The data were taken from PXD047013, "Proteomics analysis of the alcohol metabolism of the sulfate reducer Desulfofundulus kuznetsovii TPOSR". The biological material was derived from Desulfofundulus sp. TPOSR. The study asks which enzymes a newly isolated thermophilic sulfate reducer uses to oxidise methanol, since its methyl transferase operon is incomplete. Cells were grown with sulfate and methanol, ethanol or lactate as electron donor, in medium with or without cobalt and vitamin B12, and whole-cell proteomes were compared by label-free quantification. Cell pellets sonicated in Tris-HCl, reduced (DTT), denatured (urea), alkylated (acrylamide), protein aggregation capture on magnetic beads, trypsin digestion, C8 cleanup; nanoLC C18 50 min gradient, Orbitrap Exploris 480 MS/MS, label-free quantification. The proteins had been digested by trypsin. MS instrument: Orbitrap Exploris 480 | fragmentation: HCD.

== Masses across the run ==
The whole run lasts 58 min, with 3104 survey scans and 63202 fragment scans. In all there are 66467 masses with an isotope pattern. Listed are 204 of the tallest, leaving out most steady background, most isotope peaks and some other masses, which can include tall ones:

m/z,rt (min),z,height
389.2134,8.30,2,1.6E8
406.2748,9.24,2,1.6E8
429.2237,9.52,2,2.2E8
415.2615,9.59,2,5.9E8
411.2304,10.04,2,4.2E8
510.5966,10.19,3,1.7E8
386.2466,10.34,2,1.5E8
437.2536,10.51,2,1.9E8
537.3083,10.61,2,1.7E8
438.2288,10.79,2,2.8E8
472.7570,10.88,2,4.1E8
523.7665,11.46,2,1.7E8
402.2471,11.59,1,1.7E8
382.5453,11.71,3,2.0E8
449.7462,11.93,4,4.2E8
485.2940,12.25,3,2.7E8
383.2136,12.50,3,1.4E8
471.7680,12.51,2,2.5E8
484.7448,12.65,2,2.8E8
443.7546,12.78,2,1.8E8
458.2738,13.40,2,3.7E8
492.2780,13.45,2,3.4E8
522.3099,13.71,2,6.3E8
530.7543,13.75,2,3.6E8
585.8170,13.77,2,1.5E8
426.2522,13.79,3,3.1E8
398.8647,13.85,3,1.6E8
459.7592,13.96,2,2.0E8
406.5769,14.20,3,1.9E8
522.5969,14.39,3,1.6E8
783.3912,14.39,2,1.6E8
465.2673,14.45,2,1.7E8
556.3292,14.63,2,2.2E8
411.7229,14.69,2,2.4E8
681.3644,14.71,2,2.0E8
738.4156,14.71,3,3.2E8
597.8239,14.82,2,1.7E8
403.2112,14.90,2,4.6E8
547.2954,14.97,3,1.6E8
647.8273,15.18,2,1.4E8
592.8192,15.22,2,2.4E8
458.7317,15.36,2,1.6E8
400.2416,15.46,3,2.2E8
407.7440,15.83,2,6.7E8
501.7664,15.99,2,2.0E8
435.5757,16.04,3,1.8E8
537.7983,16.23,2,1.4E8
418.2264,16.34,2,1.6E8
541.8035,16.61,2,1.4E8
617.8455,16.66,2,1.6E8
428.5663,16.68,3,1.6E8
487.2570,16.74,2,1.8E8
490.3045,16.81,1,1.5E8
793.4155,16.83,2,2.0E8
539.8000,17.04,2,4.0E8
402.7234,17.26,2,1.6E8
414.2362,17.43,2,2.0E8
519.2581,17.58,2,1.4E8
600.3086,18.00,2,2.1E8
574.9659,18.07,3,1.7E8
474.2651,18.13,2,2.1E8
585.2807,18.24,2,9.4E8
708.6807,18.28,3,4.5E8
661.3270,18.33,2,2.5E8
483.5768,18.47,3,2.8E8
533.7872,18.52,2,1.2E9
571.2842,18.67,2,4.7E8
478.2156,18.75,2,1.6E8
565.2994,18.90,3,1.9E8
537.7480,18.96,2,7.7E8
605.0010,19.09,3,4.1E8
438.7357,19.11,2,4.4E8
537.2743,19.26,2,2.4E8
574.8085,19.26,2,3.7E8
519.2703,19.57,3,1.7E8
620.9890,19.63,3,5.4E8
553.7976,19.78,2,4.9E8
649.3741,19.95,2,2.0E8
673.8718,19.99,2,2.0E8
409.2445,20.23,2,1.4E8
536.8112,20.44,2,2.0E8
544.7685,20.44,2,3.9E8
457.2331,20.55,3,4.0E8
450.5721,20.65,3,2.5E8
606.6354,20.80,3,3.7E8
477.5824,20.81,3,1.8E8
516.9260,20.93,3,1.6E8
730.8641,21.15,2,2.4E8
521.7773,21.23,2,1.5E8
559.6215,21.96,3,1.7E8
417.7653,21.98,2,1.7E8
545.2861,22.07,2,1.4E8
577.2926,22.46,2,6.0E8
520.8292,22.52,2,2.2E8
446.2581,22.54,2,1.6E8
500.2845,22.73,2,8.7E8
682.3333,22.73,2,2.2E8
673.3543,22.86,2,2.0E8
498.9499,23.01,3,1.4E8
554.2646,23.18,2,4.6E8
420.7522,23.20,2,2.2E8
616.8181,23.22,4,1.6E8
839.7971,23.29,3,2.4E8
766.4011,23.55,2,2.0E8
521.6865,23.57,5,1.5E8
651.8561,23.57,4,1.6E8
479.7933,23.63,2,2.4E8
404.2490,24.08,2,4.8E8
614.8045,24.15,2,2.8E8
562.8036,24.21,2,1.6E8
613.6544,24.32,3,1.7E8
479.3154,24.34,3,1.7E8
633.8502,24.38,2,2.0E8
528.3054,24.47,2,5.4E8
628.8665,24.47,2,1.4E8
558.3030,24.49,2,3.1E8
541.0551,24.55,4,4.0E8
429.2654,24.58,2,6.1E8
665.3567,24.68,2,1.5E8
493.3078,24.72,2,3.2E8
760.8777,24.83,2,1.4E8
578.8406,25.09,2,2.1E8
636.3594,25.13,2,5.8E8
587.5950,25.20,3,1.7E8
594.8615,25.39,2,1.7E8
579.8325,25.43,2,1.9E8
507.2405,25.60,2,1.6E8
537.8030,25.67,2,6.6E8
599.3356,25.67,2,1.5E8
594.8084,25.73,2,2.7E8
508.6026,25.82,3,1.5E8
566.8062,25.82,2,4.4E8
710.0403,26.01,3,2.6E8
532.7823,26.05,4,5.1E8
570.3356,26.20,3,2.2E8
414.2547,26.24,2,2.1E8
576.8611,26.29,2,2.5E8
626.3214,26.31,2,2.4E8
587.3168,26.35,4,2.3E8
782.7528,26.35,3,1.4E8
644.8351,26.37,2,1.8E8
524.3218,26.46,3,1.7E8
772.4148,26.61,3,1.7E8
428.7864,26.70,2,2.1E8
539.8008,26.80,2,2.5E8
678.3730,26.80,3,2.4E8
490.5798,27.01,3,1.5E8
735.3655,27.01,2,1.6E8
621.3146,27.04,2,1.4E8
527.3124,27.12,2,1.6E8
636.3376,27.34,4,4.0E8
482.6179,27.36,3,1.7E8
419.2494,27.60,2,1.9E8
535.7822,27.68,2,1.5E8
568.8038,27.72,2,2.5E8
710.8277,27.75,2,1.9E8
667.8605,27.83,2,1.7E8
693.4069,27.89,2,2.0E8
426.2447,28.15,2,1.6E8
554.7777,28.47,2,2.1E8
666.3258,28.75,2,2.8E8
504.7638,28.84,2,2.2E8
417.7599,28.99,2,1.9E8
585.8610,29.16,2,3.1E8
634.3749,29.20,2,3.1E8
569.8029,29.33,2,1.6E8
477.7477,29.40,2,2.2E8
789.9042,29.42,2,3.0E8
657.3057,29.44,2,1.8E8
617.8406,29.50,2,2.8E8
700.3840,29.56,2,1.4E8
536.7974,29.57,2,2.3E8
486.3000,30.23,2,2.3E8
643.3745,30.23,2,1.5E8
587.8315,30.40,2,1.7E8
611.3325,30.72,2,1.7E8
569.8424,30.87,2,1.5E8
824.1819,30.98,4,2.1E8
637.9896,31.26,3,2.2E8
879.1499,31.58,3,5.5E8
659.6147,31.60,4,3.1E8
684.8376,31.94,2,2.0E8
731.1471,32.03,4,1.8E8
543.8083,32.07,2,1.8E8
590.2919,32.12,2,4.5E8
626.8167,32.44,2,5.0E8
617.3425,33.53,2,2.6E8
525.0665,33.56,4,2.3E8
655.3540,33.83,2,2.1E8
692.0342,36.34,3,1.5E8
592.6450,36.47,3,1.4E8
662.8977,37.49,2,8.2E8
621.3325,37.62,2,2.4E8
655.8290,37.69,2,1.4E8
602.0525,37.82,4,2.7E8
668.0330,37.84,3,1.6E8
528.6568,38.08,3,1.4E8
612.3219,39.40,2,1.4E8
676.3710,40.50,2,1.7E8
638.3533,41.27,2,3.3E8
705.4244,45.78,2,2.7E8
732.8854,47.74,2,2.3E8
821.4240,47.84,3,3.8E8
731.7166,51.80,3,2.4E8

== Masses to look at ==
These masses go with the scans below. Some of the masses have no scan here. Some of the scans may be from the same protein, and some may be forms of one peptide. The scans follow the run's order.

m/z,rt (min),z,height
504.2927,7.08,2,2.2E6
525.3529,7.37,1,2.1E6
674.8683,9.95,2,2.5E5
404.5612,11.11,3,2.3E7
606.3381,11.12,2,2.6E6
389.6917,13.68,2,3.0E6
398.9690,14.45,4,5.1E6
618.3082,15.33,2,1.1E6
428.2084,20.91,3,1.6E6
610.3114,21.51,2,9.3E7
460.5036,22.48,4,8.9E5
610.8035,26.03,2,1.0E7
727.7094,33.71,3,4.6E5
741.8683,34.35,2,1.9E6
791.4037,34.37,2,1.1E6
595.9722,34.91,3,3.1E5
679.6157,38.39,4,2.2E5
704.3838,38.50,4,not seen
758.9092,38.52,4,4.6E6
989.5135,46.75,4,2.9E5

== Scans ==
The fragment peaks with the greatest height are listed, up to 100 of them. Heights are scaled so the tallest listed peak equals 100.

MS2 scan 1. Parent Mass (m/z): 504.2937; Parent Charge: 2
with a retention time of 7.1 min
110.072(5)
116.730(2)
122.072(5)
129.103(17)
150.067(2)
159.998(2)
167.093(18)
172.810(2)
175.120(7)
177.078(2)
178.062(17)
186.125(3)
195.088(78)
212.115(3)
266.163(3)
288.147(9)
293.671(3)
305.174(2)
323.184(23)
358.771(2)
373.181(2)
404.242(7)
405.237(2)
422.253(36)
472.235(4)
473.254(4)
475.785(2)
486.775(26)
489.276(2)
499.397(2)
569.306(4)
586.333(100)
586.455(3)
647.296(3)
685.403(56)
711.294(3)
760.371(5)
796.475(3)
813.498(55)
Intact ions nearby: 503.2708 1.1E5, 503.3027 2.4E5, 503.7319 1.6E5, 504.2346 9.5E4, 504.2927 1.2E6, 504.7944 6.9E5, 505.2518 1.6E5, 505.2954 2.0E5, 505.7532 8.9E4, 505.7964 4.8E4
Possible peptides:
#1 GHKVPVQSR (very strong, 99%)
Matched peaks:
110.072 → imm(H)
167.093 → a2
175.120 → y1
177.078 → b2-H2O
195.088 → b2
266.163 → int HK
293.671 → y5++
305.174 → b3-H2O
323.184 → b3
373.181 → y3-NH3
404.242 → b4-H2O
422.253 → b4
475.785 → y8++
489.276 → y4
569.306 → y5-NH3
586.333 → y5
685.403 → y6
796.475 → y7-NH3
813.498 → y7

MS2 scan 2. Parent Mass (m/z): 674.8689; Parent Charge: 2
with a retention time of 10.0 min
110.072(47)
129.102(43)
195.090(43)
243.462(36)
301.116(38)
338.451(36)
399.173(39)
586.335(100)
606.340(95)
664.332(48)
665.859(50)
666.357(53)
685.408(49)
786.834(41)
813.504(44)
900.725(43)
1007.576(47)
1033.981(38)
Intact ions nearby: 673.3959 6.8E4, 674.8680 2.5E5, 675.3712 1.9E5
Compared with scan 1, the neutral mass is about 341.15 Da heavier. Recurring here: that scan's y5, y6 and y7. Shifted by that mass: scan 1's b3 to 664.332 (b6 here).
Possible peptides:
#1 HGFGHKVPVQSR (very strong, 99%)
Matched peaks:
110.072 → imm(H)
195.090 → b2
399.173 → b4
586.335 → y5
606.340 → y11++
664.332 → b6
665.859 → prec-H2O++
666.357 → prec-NH3++
685.408 → y6
813.504 → y7
1007.576 → y9

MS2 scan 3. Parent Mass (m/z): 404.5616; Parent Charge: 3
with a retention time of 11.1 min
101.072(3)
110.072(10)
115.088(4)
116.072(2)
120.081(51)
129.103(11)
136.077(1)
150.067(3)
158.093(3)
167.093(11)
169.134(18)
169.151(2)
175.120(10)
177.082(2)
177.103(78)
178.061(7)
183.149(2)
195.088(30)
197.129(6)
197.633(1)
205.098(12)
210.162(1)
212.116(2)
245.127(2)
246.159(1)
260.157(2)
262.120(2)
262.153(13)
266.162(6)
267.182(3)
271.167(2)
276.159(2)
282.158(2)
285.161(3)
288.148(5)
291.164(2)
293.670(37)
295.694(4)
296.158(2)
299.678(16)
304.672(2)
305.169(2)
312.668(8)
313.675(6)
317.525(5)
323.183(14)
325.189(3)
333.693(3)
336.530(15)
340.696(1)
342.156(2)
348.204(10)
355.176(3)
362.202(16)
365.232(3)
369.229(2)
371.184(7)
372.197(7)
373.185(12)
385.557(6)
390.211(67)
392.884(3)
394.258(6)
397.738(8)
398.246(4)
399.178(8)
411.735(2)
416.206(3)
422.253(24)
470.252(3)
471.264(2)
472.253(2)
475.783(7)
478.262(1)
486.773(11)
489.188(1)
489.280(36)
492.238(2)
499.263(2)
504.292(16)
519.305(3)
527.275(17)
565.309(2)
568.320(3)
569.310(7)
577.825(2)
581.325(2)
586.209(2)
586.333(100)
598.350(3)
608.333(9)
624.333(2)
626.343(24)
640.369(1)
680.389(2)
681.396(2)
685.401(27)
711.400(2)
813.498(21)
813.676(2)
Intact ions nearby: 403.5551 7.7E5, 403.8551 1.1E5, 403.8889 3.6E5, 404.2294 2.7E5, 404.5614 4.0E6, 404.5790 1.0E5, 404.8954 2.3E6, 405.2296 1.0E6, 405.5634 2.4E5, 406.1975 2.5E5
Relative to scan 2, the neutral mass is about 137.06 Da lighter. The peaks in common include scan 2's y5, y6 and y7. Moved by the same mass: that scan's b4 to 262.120 (b3 here), b6 to 527.275 (b5 here).
Possible peptides:
#1 GFGHKVPVQSR (very strong, 99%)
Matched peaks:
101.072 → imm(Q)
110.072 → imm(H)
120.081 → imm(F)
158.093 → y1-NH3
167.093 → int GH-CO
169.134 → int VP-CO
175.120 → y1
177.103 → a2
195.088 → int GH
197.129 → int VP
205.098 → b2
245.127 → y2-NH3
262.120 → b3
262.153 → y2
266.162 → int HK
293.670 → y5++
304.672 → b6-H2O++
313.675 → b6++
317.525 → y8+++
323.183 → int GHK
325.189 → int PVQ
336.530 → y9+++
342.156 → int FGH
362.202 → b7++
365.232 → int HKV
371.184 → a4
372.197 → y3-H2O
373.185 → y3-NH3
385.557 → y10+++
390.211 → y3
398.246 → y7-H2O++
399.178 → b4
411.735 → b8++
422.253 → int GHKV
470.252 → int FGHK
472.253 → y4-NH3
475.783 → y8++
489.280 → y4
504.292 → y9++
527.275 → b5
568.320 → y5-H2O
569.310 → y5-NH3
577.825 → y10++
586.333 → y5
598.350 → a6
608.333 → b6-H2O
626.343 → b6
685.401 → y6
813.498 → y7

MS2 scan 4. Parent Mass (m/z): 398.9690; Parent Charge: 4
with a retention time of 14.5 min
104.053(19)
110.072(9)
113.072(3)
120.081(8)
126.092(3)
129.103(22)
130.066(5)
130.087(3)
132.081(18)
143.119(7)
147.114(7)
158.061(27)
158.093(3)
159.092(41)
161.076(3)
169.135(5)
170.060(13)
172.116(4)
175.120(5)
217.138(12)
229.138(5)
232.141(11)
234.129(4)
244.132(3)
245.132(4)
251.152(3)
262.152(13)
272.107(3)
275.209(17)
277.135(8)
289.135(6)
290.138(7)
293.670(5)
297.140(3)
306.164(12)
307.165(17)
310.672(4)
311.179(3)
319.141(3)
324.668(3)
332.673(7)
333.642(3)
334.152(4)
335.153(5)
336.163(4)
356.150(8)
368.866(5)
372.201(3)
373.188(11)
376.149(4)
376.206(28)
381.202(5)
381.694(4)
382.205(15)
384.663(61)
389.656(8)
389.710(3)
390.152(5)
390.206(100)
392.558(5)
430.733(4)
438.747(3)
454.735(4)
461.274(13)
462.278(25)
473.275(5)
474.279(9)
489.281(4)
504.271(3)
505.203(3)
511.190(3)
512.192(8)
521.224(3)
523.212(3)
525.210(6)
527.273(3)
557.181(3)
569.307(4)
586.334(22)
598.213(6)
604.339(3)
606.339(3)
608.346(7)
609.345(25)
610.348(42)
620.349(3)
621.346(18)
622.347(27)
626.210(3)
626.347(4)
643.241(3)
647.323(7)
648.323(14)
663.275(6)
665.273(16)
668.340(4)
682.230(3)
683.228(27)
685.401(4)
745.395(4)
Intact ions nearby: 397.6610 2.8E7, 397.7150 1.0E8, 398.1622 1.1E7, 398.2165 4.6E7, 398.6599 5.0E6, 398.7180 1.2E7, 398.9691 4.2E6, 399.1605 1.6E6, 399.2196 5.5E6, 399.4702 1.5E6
Relative to scan 2, the neutral mass is about 244.12 Da heavier. Shared peaks include that scan's y5, y6 and y11++.
Possible peptides:
#1 MLHGFGHKVPVQSR (strong, 95%)
Matched peaks:
104.053 → imm(M)
110.072 → imm(H)
120.081 → imm(F)
158.093 → y1-NH3
175.120 → y1
217.138 → a2
245.132 → b2
262.152 → y2
293.670 → y5++
368.866 → b10+++
372.201 → y3-H2O
373.188 → y3-NH3
454.735 → b8++
489.281 → y4
504.271 → b9++
569.307 → y5-NH3
586.334 → y5
606.339 → y11++
685.401 → y6

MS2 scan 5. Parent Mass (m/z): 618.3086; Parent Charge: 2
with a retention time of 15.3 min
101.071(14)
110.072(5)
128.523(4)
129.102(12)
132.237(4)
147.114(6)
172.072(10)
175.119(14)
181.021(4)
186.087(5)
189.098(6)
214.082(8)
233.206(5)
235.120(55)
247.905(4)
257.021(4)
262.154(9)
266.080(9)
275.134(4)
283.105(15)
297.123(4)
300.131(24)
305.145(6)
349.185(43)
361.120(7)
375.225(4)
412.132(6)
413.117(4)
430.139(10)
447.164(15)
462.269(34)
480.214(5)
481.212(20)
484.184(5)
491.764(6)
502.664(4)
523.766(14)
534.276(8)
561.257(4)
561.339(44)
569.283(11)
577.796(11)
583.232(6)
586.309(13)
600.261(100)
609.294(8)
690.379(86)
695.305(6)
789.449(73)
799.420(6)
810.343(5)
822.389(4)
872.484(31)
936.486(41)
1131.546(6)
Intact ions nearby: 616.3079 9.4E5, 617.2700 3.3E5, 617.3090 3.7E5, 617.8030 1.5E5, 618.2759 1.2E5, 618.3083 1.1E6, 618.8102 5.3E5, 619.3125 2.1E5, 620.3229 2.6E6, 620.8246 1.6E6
Possible peptides:
#1 NGQM(ox)VEVISSR (very strong, 99%)
Matched peaks:
101.071 → imm(Q)
172.072 → b2
175.119 → y1
186.087 → int GQ
262.154 → y2
283.105 → b3-NH3
300.131 → b3
349.185 → y3
430.139 → b4-NH3
447.164 → b4
462.269 → y4
523.766 → y9-H2O++
561.339 → y5
586.309 → prec-CH4SO++
690.379 → y6
789.449 → y7
872.484 → y8-CH4SO
936.486 → y8

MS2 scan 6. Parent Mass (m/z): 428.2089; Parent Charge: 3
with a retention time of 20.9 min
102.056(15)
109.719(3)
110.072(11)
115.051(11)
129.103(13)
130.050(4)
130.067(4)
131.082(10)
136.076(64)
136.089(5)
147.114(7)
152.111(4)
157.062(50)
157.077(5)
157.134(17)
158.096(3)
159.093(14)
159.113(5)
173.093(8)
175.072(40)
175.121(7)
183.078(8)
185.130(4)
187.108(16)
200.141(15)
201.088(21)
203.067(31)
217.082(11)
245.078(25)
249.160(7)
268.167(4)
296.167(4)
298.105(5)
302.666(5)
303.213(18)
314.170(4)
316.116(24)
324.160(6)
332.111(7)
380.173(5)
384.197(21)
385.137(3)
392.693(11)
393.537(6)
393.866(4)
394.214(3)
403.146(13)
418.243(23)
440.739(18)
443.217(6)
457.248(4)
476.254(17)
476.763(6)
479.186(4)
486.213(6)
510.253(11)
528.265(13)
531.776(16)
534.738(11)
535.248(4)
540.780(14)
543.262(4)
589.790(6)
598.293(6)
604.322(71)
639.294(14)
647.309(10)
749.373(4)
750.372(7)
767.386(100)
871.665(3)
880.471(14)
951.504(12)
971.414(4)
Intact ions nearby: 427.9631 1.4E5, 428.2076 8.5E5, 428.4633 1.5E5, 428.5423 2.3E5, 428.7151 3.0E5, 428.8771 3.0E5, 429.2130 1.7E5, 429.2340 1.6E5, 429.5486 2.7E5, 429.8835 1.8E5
Possible peptides:
#1 SDEAIYWDRK (very strong, 99%)
Matched peaks:
102.056 → imm(E)
129.103 → y1-H2O
136.076 → imm(Y)
147.114 → y1
152.111 → y2++
157.134 → int AI-CO
159.093 → imm(W)
173.093 → int EA-CO
175.072 → a2
183.078 → int EA-H2O
185.130 → int AI
201.088 → int EA
203.067 → b2
217.082 → int DE-CO
245.078 → int DE
298.105 → int DEA-H2O
302.666 → y4++
303.213 → y2
314.170 → int EAI
316.116 → int DEA
332.111 → b3
384.197 → y5++
385.137 → b4-H2O
403.146 → b4
418.243 → y3
440.739 → y6++
476.254 → y7++
531.776 → y8-H2O++
540.780 → y8++
598.293 → y9++
604.322 → y4
749.373 → y5-H2O
767.386 → y5
880.471 → y6
951.504 → y7

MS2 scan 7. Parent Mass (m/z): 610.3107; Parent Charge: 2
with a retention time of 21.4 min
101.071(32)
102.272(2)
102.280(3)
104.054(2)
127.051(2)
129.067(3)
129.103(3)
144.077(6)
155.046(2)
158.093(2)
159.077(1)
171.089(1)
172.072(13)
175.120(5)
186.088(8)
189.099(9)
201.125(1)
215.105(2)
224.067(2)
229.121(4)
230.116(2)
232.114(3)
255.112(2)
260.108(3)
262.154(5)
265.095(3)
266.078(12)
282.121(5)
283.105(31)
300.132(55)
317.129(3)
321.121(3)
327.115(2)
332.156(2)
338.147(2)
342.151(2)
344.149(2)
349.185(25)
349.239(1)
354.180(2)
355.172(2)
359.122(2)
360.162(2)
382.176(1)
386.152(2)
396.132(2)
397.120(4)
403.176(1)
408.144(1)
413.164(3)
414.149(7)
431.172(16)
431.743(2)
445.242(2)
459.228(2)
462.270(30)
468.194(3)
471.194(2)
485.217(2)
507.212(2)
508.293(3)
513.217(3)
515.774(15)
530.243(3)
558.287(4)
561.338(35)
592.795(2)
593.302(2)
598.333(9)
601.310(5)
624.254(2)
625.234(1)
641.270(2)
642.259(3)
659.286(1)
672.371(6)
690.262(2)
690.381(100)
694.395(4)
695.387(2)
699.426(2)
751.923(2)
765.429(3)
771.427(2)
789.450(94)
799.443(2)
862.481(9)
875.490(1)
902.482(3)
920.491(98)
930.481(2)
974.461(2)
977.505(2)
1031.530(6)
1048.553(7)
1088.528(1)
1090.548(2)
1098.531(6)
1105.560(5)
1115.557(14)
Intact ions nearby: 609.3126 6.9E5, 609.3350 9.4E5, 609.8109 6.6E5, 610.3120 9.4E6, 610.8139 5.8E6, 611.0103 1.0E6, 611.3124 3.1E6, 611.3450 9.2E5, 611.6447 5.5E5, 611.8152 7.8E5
Compared with scan 5, this peptide measures about 16.00 Da lighter. The peaks in common include scan 5's b3, y1, y2, y3, y4, y5, y6 and y7. Moved by the same mass: scan 5's b4 to 431.172, y8 to 920.491.
Possible peptides:
#1 NGQMVEVISSR (very strong, 99%)
Matched peaks:
101.071 → imm(Q)
104.054 → imm(M)
144.077 → a2
155.046 → b2-NH3
158.093 → y1-NH3
172.072 → b2
175.120 → y1
186.088 → int GQ
201.125 → int IS
229.121 → int VE
232.114 → int QM-CO
260.108 → int QM
262.154 → y2
282.121 → b3-H2O
283.105 → b3-NH3
300.132 → b3
317.129 → int GQM
332.156 → y3-NH3
342.151 → int MVE-H2O
349.185 → y3
360.162 → int MVE
403.176 → a4
413.164 → b4-H2O
414.149 → b4-NH3
431.172 → b4
445.242 → y4-NH3
459.228 → int MVEV
462.270 → y4
513.217 → b5-NH3
515.774 → y9-H2O++
530.243 → b5
561.338 → y5
601.310 → prec-H2O++
641.270 → b6-H2O
642.259 → b6-NH3
659.286 → b6
672.371 → y6-H2O
690.381 → y6
789.450 → y7
902.482 → y8-H2O
920.491 → y8
1031.530 → y9-NH3
1048.553 → y9

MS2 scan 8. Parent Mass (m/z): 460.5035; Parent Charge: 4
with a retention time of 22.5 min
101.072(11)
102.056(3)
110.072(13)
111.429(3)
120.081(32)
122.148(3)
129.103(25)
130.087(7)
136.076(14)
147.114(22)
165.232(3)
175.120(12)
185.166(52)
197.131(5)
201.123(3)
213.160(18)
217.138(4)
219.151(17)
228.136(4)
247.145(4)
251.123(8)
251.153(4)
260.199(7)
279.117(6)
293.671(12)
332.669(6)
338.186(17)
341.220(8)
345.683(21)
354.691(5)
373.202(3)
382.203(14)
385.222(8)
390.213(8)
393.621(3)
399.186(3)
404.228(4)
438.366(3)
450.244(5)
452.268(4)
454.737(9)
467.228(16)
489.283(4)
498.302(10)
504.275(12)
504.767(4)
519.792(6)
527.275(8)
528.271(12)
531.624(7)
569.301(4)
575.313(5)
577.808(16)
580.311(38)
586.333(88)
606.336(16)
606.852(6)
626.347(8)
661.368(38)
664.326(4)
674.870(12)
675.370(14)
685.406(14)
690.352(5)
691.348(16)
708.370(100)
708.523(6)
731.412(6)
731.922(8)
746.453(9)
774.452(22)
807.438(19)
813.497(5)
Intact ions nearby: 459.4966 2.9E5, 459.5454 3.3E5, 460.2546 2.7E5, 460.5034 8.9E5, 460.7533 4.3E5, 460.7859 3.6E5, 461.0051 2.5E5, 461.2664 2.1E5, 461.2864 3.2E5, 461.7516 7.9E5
Relative to scan 4, this peptide measures about 246.14 Da heavier. The peaks in common include that scan's y1, y4, y5, y5++, y6 and y11++. Moved by the same mass, divided by the ion's charge: that scan's b8++ to 577.808 (b10++ here).
Possible peptides:
#1 VFMLHGFGHKVPVQSR (very strong, 99%)
Matched peaks:
101.072 → imm(Q)
110.072 → imm(H)
120.081 → imm(F)
175.120 → y1
219.151 → a2
247.145 → b2
293.671 → y5++
390.213 → y3
450.244 → y12+++
489.283 → y4
531.624 → y14+++
569.301 → y5-NH3
577.808 → b10++
586.333 → y5
606.336 → y11++
674.870 → y12++
675.370 → y12++ M+1
685.406 → y6
731.412 → y13++
813.497 → y7

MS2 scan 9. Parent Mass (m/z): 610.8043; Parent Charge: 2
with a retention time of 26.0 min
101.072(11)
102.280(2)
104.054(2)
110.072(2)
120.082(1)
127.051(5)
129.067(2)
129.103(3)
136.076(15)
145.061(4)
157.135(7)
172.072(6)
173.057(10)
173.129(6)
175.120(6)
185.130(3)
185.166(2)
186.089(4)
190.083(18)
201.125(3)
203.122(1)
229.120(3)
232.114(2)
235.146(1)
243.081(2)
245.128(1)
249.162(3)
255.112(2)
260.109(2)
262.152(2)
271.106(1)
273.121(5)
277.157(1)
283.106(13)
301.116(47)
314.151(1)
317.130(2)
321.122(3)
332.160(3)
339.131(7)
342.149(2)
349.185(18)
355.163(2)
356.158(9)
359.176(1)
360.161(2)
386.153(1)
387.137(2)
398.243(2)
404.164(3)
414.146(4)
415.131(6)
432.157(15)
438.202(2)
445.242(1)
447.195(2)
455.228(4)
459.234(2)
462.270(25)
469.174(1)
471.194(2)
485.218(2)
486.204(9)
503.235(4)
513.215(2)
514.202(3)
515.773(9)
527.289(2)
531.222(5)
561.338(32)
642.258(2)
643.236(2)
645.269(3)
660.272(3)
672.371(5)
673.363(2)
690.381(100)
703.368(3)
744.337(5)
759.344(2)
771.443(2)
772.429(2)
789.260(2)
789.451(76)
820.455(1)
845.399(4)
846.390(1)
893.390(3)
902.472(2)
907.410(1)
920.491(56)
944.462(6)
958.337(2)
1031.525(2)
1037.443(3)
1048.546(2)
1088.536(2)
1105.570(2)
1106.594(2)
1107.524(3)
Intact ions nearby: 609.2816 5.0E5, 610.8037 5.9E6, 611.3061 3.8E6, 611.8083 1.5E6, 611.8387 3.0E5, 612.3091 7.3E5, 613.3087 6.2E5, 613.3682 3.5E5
Compared with scan 7, this peptide measures about 0.99 Da heavier. Shared peaks include scan 7's y2, y3, y4, y5, y6, y7, y8 and y9. Shifted by that mass: scan 7's b2 to 173.057, b3 to 301.116, b4 to 432.157, b5 to 531.222, b6 to 660.272.
Possible peptides:
#1 N(deam)GQMVEVISSR (very strong, 99%)
Matched peaks:
101.072 → imm(Q)
104.054 → imm(M)
145.061 → a2
173.057 → b2
173.129 → int IS-CO
175.120 → y1
186.089 → int GQ
201.125 → int IS
229.120 → int VE
232.114 → int QM-CO
245.128 → y2-NH3
260.109 → int QM
262.152 → y2
273.121 → a3
283.106 → b3-H2O
301.116 → b3
317.130 → int GQM
332.160 → y3-NH3
342.149 → int MVE-H2O
349.185 → y3
359.176 → int QMV
360.161 → int MVE
404.164 → a4
414.146 → b4-H2O
415.131 → b4-NH3
432.157 → b4
445.242 → y4-NH3
462.270 → y4
513.215 → b5-H2O
514.202 → b5-NH3
515.773 → y9-H2O++
531.222 → b5
561.338 → y5
642.258 → b6-H2O
643.236 → b6-NH3
660.272 → b6
672.371 → y6-H2O
690.381 → y6
759.344 → b7
771.443 → y7-H2O
772.429 → y7-NH3
789.451 → y7
920.491 → y8
1031.525 → y9-NH3
1048.546 → y9
1088.536 → y10-NH3
1105.570 → y10

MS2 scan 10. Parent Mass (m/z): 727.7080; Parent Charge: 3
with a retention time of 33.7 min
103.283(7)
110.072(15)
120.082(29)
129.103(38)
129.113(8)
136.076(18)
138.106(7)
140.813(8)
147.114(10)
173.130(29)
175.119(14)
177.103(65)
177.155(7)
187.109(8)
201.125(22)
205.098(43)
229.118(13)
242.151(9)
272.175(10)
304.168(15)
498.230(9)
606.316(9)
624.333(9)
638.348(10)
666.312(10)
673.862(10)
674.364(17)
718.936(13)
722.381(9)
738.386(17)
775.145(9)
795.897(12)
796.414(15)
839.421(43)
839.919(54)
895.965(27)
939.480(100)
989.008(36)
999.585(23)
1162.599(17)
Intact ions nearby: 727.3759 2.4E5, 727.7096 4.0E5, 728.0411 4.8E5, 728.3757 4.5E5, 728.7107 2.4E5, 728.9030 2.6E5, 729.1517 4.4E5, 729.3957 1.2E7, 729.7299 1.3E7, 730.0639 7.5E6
Possible peptides:
#1 GFVSLSDEAIYWD(-h2o)RKDGIK (weak, 40%)
#2 GFVSLSDEAIYWDRKD(-h2o)GIK (weak, 40%)
These differ only in where the modification sits.
Matched peaks, taking the likeliest candidate:
120.082 → imm(F)
129.103 → y1-H2O
129.113 → imm(R)
136.076 → imm(Y)
147.114 → y1
173.130 → int SL-CO
177.103 → a2
187.109 → int VS
201.125 → int SL
205.098 → b2
304.168 → b3
638.348 → y10++
673.862 → y11++
738.386 → y12++
795.897 → y13++
839.421 → y14++
839.919 → y14++ M+1
895.965 → y15++
939.480 → y16++
989.008 → y17++
1162.599 → y9

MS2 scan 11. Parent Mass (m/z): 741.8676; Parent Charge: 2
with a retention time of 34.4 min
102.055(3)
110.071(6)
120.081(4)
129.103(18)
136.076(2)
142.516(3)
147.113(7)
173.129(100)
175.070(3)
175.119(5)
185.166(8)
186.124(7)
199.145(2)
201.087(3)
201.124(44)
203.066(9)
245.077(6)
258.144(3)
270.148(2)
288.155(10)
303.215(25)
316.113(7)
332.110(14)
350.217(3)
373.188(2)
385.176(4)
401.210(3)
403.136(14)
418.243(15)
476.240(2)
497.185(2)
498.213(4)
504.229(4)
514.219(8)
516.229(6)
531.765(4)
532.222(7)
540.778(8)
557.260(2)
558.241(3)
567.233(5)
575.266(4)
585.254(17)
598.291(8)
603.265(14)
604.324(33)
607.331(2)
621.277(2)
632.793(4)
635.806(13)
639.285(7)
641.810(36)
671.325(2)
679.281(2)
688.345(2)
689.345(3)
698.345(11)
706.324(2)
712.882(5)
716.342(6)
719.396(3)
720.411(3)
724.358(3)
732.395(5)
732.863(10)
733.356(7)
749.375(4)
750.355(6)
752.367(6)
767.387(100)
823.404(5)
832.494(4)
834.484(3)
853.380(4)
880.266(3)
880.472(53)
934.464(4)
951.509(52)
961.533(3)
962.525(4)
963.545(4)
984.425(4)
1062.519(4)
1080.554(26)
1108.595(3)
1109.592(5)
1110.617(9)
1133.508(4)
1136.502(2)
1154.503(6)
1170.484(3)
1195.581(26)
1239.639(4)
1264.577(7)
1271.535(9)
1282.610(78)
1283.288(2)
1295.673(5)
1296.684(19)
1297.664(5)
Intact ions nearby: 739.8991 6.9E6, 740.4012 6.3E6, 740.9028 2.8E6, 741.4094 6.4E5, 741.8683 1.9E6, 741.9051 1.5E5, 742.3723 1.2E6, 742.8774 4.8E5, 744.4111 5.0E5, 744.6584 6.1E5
Relative to scan 6, the neutral mass is about 200.12 Da heavier. The peaks in common include scan 6's y2, y3, y4, y5, y6, y7, y8++ and y9++. Moved by the same mass: scan 6's b3 to 532.222 (b5 here), b4 to 603.265 (b6 here).
Possible peptides:
#1 SLSDEAIYWDRK (very strong, 99%)
Matched peaks:
102.055 → imm(E)
129.103 → y1-H2O
136.076 → imm(Y)
147.113 → y1
173.129 → a2
175.070 → int SD-CO
201.087 → int EA
201.124 → b2
203.066 → int SD
245.077 → int DE
270.148 → b3-H2O
288.155 → b3
303.215 → y2
316.113 → int DEA
332.110 → int SDE
385.176 → b4-H2O
401.210 → y3-NH3
418.243 → y3
504.229 → a5
514.219 → b5-H2O
532.222 → b5
540.778 → y8++
575.266 → a6
585.254 → b6-H2O
598.291 → y9++
603.265 → b6
604.324 → y4
621.277 → int YWDR
641.810 → y10++
689.345 → y11-H2O++
698.345 → y11++
716.342 → b7
732.863 → prec-H2O++
733.356 → prec-NH3++
749.375 → y5-H2O
750.355 → y5-NH3
767.387 → y5
880.472 → y6
951.509 → y7
1080.554 → y8
1195.581 → y9
1282.610 → y10

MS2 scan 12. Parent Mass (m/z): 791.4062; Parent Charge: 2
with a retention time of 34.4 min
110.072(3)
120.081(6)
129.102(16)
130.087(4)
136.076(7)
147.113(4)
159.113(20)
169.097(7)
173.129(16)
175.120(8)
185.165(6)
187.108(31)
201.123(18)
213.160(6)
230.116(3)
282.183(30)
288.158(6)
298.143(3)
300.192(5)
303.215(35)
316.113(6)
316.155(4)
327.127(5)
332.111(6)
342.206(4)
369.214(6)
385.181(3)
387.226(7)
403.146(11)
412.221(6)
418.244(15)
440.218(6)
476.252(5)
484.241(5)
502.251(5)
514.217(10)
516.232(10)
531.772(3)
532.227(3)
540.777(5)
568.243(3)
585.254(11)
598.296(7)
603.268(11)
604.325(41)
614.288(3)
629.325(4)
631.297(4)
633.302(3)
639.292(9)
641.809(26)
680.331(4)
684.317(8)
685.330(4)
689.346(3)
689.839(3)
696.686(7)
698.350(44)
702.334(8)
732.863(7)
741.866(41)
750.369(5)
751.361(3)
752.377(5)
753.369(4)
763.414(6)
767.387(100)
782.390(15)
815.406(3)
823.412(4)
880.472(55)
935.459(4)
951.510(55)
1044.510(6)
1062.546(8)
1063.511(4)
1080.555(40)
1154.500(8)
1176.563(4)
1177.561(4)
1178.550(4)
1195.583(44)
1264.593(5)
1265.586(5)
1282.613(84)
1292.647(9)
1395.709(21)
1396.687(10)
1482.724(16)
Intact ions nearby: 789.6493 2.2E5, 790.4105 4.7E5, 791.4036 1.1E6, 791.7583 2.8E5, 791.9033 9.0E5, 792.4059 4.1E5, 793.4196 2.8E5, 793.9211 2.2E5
Compared with scan 11, this peptide measures about 99.08 Da heavier. The two peak together, so the shorter may have broken off the longer in the ion source. The peaks in common include that scan's y7, y8, y8++, y9, y9++, y10, y10++ and y11++. Moved by the same mass: that scan's b3 to 387.226 (b4 here), b5 to 631.297 (b6 here), b6 to 702.334 (b7 here), b7 to 815.406 (b8 here).
Possible peptides:
#1 VSLSDEAIYWDRK (very strong, 99%)
Matched peaks:
129.102 → y1-H2O
130.087 → y1-NH3
136.076 → imm(Y)
147.113 → y1
159.113 → a2
169.097 → b2-H2O
173.129 → int SL-CO
187.108 → b2
201.123 → int SL
282.183 → b3-H2O
288.158 → int SLS
300.192 → b3
303.215 → y2
316.113 → int DEA
332.111 → int SDE
369.214 → b4-H2O
387.226 → b4
403.146 → int SDEA
418.244 → y3
476.252 → y7++
484.241 → b5-H2O
502.251 → b5
531.772 → y8-H2O++
540.777 → y8++
598.296 → y9++
604.325 → y4
631.297 → b6
633.302 → y10-NH3++
641.809 → y10++
684.317 → b7-H2O
689.346 → y11-H2O++
689.839 → y11-NH3++
698.350 → y11++
702.334 → b7
732.863 → y12-H2O++
741.866 → y12++
750.369 → y5-NH3
767.387 → y5
782.390 → prec-H2O++
815.406 → b8
880.472 → y6
951.510 → y7
1062.546 → y8-H2O
1063.511 → y8-NH3
1080.555 → y8
1177.561 → y9-H2O
1178.550 → y9-NH3
1195.583 → y9
1264.593 → y10-H2O
1265.586 → y10-NH3
1282.613 → y10
1395.709 → y11
1482.724 → y12

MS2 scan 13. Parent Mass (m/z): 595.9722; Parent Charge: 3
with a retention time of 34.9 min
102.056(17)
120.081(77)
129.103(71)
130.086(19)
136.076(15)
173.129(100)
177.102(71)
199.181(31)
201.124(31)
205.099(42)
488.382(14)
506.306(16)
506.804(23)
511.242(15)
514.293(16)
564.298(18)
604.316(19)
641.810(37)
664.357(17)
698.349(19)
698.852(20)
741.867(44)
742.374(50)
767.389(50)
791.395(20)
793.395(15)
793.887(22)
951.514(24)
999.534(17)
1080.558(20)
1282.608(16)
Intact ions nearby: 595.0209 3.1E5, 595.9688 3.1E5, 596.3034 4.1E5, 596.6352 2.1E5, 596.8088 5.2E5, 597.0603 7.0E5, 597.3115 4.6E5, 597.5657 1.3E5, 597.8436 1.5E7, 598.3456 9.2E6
Relative to scan 12, the neutral mass is about 204.10 Da heavier. The peaks in common include scan 12's y4, y5, y7, y8, y10, y10++, y11++ and y12++.
Possible peptides:
#1 GFVSLSDEAIYWDRK (strong, 90%)
Matched peaks:
102.056 → imm(E)
120.081 → imm(F)
129.103 → y1-H2O
130.086 → y1-NH3
136.076 → imm(Y)
173.129 → int SL-CO
177.102 → a2
201.124 → int SL
205.099 → b2
604.316 → y4
641.810 → y10++
698.349 → y11++
698.852 → y11++ M+1
741.867 → y12++
742.374 → y12++ M+1
767.389 → y5
791.395 → y13++
951.514 → y7
1080.558 → y8
1282.608 → y10

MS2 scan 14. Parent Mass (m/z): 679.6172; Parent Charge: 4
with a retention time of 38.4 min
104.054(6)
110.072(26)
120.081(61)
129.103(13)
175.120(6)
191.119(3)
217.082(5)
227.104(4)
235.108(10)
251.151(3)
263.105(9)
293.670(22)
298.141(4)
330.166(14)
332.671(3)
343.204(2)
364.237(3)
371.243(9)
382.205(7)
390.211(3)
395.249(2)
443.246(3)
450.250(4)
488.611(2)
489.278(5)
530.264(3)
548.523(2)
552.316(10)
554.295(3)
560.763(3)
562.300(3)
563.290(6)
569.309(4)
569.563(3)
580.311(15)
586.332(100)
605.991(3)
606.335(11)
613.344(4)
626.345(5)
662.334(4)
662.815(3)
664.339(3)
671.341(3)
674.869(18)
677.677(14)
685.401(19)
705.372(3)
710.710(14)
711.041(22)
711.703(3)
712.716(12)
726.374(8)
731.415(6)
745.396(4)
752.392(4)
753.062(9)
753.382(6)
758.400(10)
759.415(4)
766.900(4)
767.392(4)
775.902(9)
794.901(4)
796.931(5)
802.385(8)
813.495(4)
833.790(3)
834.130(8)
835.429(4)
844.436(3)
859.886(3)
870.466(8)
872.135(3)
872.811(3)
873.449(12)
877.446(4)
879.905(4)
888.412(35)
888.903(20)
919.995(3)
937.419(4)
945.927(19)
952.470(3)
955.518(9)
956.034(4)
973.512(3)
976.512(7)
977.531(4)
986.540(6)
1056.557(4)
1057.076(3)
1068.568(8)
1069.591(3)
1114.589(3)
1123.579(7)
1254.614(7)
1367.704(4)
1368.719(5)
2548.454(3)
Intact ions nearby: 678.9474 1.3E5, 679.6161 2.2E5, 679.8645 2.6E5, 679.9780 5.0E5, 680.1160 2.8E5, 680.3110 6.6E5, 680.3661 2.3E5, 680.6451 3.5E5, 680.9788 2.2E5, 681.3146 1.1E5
Against scan 8, this peptide measures about 876.45 Da heavier. Shared peaks include scan 8's y5, y5++, y6, y7, y11++, y12++, y12+++ and y13++. Shifted by that mass: that scan's b2 to 1123.579 (b10 here).
Possible peptides:
#1 TDLIHPEAVFMLHGFGHKVPVQSR (very strong, 99%)
Matched peaks:
104.054 → imm(M)
110.072 → imm(H)
120.081 → imm(F)
175.120 → y1
217.082 → b2
227.104 → int PE
251.151 → int IH
293.670 → y5++
298.141 → int PEA
330.166 → b3
343.204 → y6++
364.237 → int LIH
390.211 → y3
443.246 → b4
450.250 → y12+++
489.278 → y4
552.316 → a5
562.300 → b10++
569.309 → y5-NH3
580.311 → b5
586.332 → y5
606.335 → y11++
674.869 → y12++
677.677 → b18+++
685.401 → y6
710.710 → b19+++
711.041 → b19+++ M+1
712.716 → y19+++
731.415 → y13++
758.400 → y20+++
796.931 → y14++
813.495 → y7
833.790 → y22+++
834.130 → y22+++ M+1
870.466 → y15++
872.135 → y23+++
877.446 → b8
919.995 → y16++
955.518 → y17++
976.512 → b9
1056.557 → b19-H2O++
1068.568 → y19++
1123.579 → b10
1254.614 → b11
1367.704 → b12
1368.719 → b12 M+1

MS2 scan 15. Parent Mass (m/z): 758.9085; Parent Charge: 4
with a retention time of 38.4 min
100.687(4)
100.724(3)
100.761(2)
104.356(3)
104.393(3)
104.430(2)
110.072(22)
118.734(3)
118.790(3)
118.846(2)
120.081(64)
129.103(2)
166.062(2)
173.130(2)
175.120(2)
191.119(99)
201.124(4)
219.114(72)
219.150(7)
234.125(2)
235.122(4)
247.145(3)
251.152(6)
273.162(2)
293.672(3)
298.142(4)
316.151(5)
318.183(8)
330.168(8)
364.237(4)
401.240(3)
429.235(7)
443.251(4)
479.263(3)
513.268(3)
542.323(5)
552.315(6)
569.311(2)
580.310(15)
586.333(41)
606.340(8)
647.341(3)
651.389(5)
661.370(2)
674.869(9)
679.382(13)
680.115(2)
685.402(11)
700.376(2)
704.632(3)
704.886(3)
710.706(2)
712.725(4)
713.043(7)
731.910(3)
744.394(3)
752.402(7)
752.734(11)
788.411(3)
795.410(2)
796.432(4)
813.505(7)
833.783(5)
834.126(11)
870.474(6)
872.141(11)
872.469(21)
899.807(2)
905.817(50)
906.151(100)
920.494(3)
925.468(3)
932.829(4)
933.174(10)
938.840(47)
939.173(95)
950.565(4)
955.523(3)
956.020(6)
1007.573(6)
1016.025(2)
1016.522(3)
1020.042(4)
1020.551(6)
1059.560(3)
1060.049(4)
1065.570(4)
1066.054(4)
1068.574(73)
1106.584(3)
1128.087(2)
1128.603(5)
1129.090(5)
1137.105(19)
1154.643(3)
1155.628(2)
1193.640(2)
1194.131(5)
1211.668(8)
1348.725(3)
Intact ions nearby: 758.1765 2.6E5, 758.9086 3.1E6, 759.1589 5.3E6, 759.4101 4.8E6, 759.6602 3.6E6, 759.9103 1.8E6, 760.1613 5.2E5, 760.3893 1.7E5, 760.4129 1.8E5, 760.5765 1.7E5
Relative to scan 14, the neutral mass is about 317.17 Da heavier. Recurring here: scan 14's y11++, y12++, y15++, y17++, y19++, y19+++, y22+++ and y23+++. Moved by the same mass: scan 14's b3 to 647.341 (b6 here).
Possible peptides:
#1 AFVTDLIHPEAVFMLHGFGHKVPVQSR (very strong, 99%)
Matched peaks:
110.072 → imm(H)
120.081 → imm(F)
173.130 → int VT-CO
175.120 → y1
191.119 → a2
201.124 → int VT
219.114 → b2
219.150 → int FV-CO
235.122 → int HP
247.145 → int FV
251.152 → int IH
293.672 → y5++
298.142 → int PEA
316.151 → int VTD
318.183 → b3
330.168 → int TDL
364.237 → int LIH
429.235 → int VTDL
443.251 → int TDLI
479.263 → int DLIH
569.311 → y5-NH3
586.333 → y5
606.340 → y11++
647.341 → b6
674.869 → y12++
685.402 → y6
712.725 → y19+++
788.411 → y14-NH3++
813.505 → y7
833.783 → y22+++
870.474 → y15++
872.141 → y23+++
872.469 → y23+++ M+1
905.817 → y24+++
906.151 → y24+++ M+1
938.840 → y25+++
939.173 → y25+++ M+1
950.565 → y8
955.523 → y17++
956.020 → y17++ M+1
1007.573 → y9
1020.042 → y18++
1020.551 → y18++ M+1
1059.560 → y19-H2O++
1060.049 → y19-NH3++
1068.574 → y19++
1128.087 → y20-H2O++
1128.603 → y20-NH3++
1137.105 → y20++
1154.643 → y10
1193.640 → y21++
1194.131 → y21++ M+1
1211.668 → y11
1348.725 → y12

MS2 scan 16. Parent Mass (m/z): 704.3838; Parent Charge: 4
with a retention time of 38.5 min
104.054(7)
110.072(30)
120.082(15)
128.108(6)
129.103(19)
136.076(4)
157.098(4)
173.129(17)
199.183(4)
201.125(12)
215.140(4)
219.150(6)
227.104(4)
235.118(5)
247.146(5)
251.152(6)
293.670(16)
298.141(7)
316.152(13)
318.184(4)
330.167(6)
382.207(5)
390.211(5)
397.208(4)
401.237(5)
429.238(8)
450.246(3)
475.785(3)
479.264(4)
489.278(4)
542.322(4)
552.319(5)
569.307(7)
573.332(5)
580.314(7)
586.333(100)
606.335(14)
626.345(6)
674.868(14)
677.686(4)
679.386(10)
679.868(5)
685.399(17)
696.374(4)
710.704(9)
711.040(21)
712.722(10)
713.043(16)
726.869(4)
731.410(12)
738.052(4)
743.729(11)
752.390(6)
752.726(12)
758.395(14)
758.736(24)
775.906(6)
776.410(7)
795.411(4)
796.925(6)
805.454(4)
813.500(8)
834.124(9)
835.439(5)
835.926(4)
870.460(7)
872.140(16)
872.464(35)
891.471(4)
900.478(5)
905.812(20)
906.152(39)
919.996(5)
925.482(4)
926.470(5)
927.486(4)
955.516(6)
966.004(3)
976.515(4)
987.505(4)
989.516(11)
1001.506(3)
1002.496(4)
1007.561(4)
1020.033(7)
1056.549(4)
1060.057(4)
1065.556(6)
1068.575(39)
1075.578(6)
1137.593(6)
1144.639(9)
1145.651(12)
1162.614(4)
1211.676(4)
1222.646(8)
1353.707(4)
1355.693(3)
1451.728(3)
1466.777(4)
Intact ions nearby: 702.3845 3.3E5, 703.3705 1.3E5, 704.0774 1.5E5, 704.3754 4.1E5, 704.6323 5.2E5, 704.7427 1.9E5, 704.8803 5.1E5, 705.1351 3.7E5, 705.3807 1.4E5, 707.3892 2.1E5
Relative to scan 14, the neutral mass is about 99.07 Da heavier. Recurring here: scan 14's y14++, y15++, y16++, y17++, y19++, y19+++, y20+++ and y23+++. Shifted by that mass: scan 14's b2 to 316.152 (b3 here), b3 to 429.238 (b4 here), b4 to 542.322 (b5 here), b5 to 679.386 (b6 here), b8 to 976.515 (b9 here).
Possible peptides:
#1 VTDLIHPEAVFMLHGFGHKVPVQSR (very strong, 99%)
Matched peaks:
104.054 → imm(M)
110.072 → imm(H)
120.082 → imm(F)
173.129 → a2
201.125 → b2
219.150 → int VF-CO
227.104 → int PE
235.118 → int HP
247.146 → int VF
251.152 → int IH
293.670 → y5++
298.141 → b3-H2O
316.152 → b3
318.184 → int AVF
330.167 → int TDL
390.211 → y3
397.208 → int PEAV
429.238 → b4
450.246 → y12+++
475.785 → y8++
479.264 → int DLIH
489.278 → y4
542.322 → b5
569.307 → y5-NH3
586.333 → y5
606.335 → y11++
674.868 → y12++
679.386 → b6
685.399 → y6
710.704 → b19+++
711.040 → b19+++ M+1
712.722 → y19+++
731.410 → y13++
743.729 → b20+++
758.395 → y20+++
758.736 → y20+++ M+1
796.925 → y14++
813.500 → y7
870.460 → y15++
872.140 → y23+++
905.812 → y24+++
906.152 → y24+++ M+1
919.996 → y16++
955.516 → y17++
976.515 → b9
1001.506 → b18++
1007.561 → y9
1020.033 → y18++
1056.549 → b19-H2O++
1060.057 → y19-NH3++
1065.556 → b19++
1068.575 → y19++
1075.578 → b10
1211.676 → y11
1222.646 → b11
1353.707 → b12
1466.777 → b13

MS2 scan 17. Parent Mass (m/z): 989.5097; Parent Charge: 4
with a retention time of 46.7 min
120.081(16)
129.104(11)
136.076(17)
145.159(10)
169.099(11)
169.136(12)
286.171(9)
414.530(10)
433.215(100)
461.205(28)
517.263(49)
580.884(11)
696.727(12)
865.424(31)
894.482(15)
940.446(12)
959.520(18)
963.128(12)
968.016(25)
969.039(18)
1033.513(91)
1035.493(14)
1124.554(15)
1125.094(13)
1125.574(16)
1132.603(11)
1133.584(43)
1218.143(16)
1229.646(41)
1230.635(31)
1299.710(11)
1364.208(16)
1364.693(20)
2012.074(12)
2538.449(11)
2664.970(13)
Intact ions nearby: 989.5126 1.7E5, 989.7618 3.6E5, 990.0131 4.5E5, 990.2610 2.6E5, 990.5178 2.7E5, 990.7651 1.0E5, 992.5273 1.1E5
Possible peptides:
#1 TPSGKIEFVSSLLEKNGFPSFPAYEPVPAPPEGYFR (weak, 60%)
Matched peaks:
120.081 → imm(F)
136.076 → imm(Y)
169.099 → int PA
433.215 → y7++
461.205 → int PAYE
517.263 → y9++
865.424 → y7
894.482 → b17++
959.520 → b9
968.016 → b18++
1033.513 → y9
1124.554 → y30+++
1125.094 → b21-NH3++
1133.584 → b11
1229.646 → y11

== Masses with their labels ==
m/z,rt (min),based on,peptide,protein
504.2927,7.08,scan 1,GHKVPVQSR,Thiosulfate reductase / polysulfide reductase chain A (A0A1M6AHT1)
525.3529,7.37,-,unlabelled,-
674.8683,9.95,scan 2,HGFGHKVPVQSR,Thiosulfate reductase / polysulfide reductase chain A (A0A1M6AHT1)
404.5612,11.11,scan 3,GFGHKVPVQSR,Thiosulfate reductase / polysulfide reductase chain A (A0A1M6AHT1)
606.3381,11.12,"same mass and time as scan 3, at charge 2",GFGHKVPVQSR,Thiosulfate reductase / polysulfide reductase chain A (A0A1M6AHT1)
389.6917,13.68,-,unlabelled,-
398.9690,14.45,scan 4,MLHGFGHKVPVQSR,Thiosulfate reductase / polysulfide reductase chain A (A0A1M6AHT1)
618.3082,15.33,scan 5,NGQM(ox)VEVISSR,Thiosulfate reductase / polysulfide reductase chain A (A0A1M6AHT1)
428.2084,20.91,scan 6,SDEAIYWDRK,Thiosulfate reductase / polysulfide reductase chain A (A0A1M6AHT1)
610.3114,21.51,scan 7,NGQMVEVISSR,Thiosulfate reductase / polysulfide reductase chain A (A0A1M6AHT1)
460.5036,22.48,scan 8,VFMLHGFGHKVPVQSR,Thiosulfate reductase / polysulfide reductase chain A (A0A1M6AHT1)
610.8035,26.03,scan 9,N(deam)GQMVEVISSR,Thiosulfate reductase / polysulfide reductase chain A (A0A1M6AHT1)
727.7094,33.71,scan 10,GFVSLSDEAIYWD(-h2o)RKDGIK (site uncertain),Thiosulfate reductase / polysulfide reductase chain A (A0A1M6AHT1)
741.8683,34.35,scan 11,SLSDEAIYWDRK,Thiosulfate reductase / polysulfide reductase chain A (A0A1M6AHT1)
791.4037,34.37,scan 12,VSLSDEAIYWDRK,Thiosulfate reductase / polysulfide reductase chain A (A0A1M6AHT1)
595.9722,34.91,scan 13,GFVSLSDEAIYWDRK,Thiosulfate reductase / polysulfide reductase chain A (A0A1M6AHT1)
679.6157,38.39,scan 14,TDLIHPEAVFMLHGFGHKVPVQSR,Thiosulfate reductase / polysulfide reductase chain A (A0A1M6AHT1)
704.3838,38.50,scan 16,VTDLIHPEAVFMLHGFGHKVPVQSR,Thiosulfate reductase / polysulfide reductase chain A (A0A1M6AHT1)
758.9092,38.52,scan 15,AFVTDLIHPEAVFMLHGFGHKVPVQSR,Thiosulfate reductase / polysulfide reductase chain A (A0A1M6AHT1)
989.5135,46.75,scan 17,TPSGKIEFVSSLLEKNGFPSFPAYEPVPAPPEGYFR (uncertain),"Thiosulfate reductase / polysulfide reductase chain A (A0A1M6AHT1), if the peptide is right"

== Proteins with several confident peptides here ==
- Scans 1, 2, 3, 4, 5, 6, 7, 8, 9, 10, 11, 12, 13, 14, 15 and 16: 14 peptides of Thiosulfate reductase / polysulfide reductase chain A (SAMN02745219_00144, A0A1M6AHT1, Desulfofundulus thermosubterraneus). These scans cover residues 516-534, 615-625 and 632-658 of its 694 residues. Scan 17 may belong here too.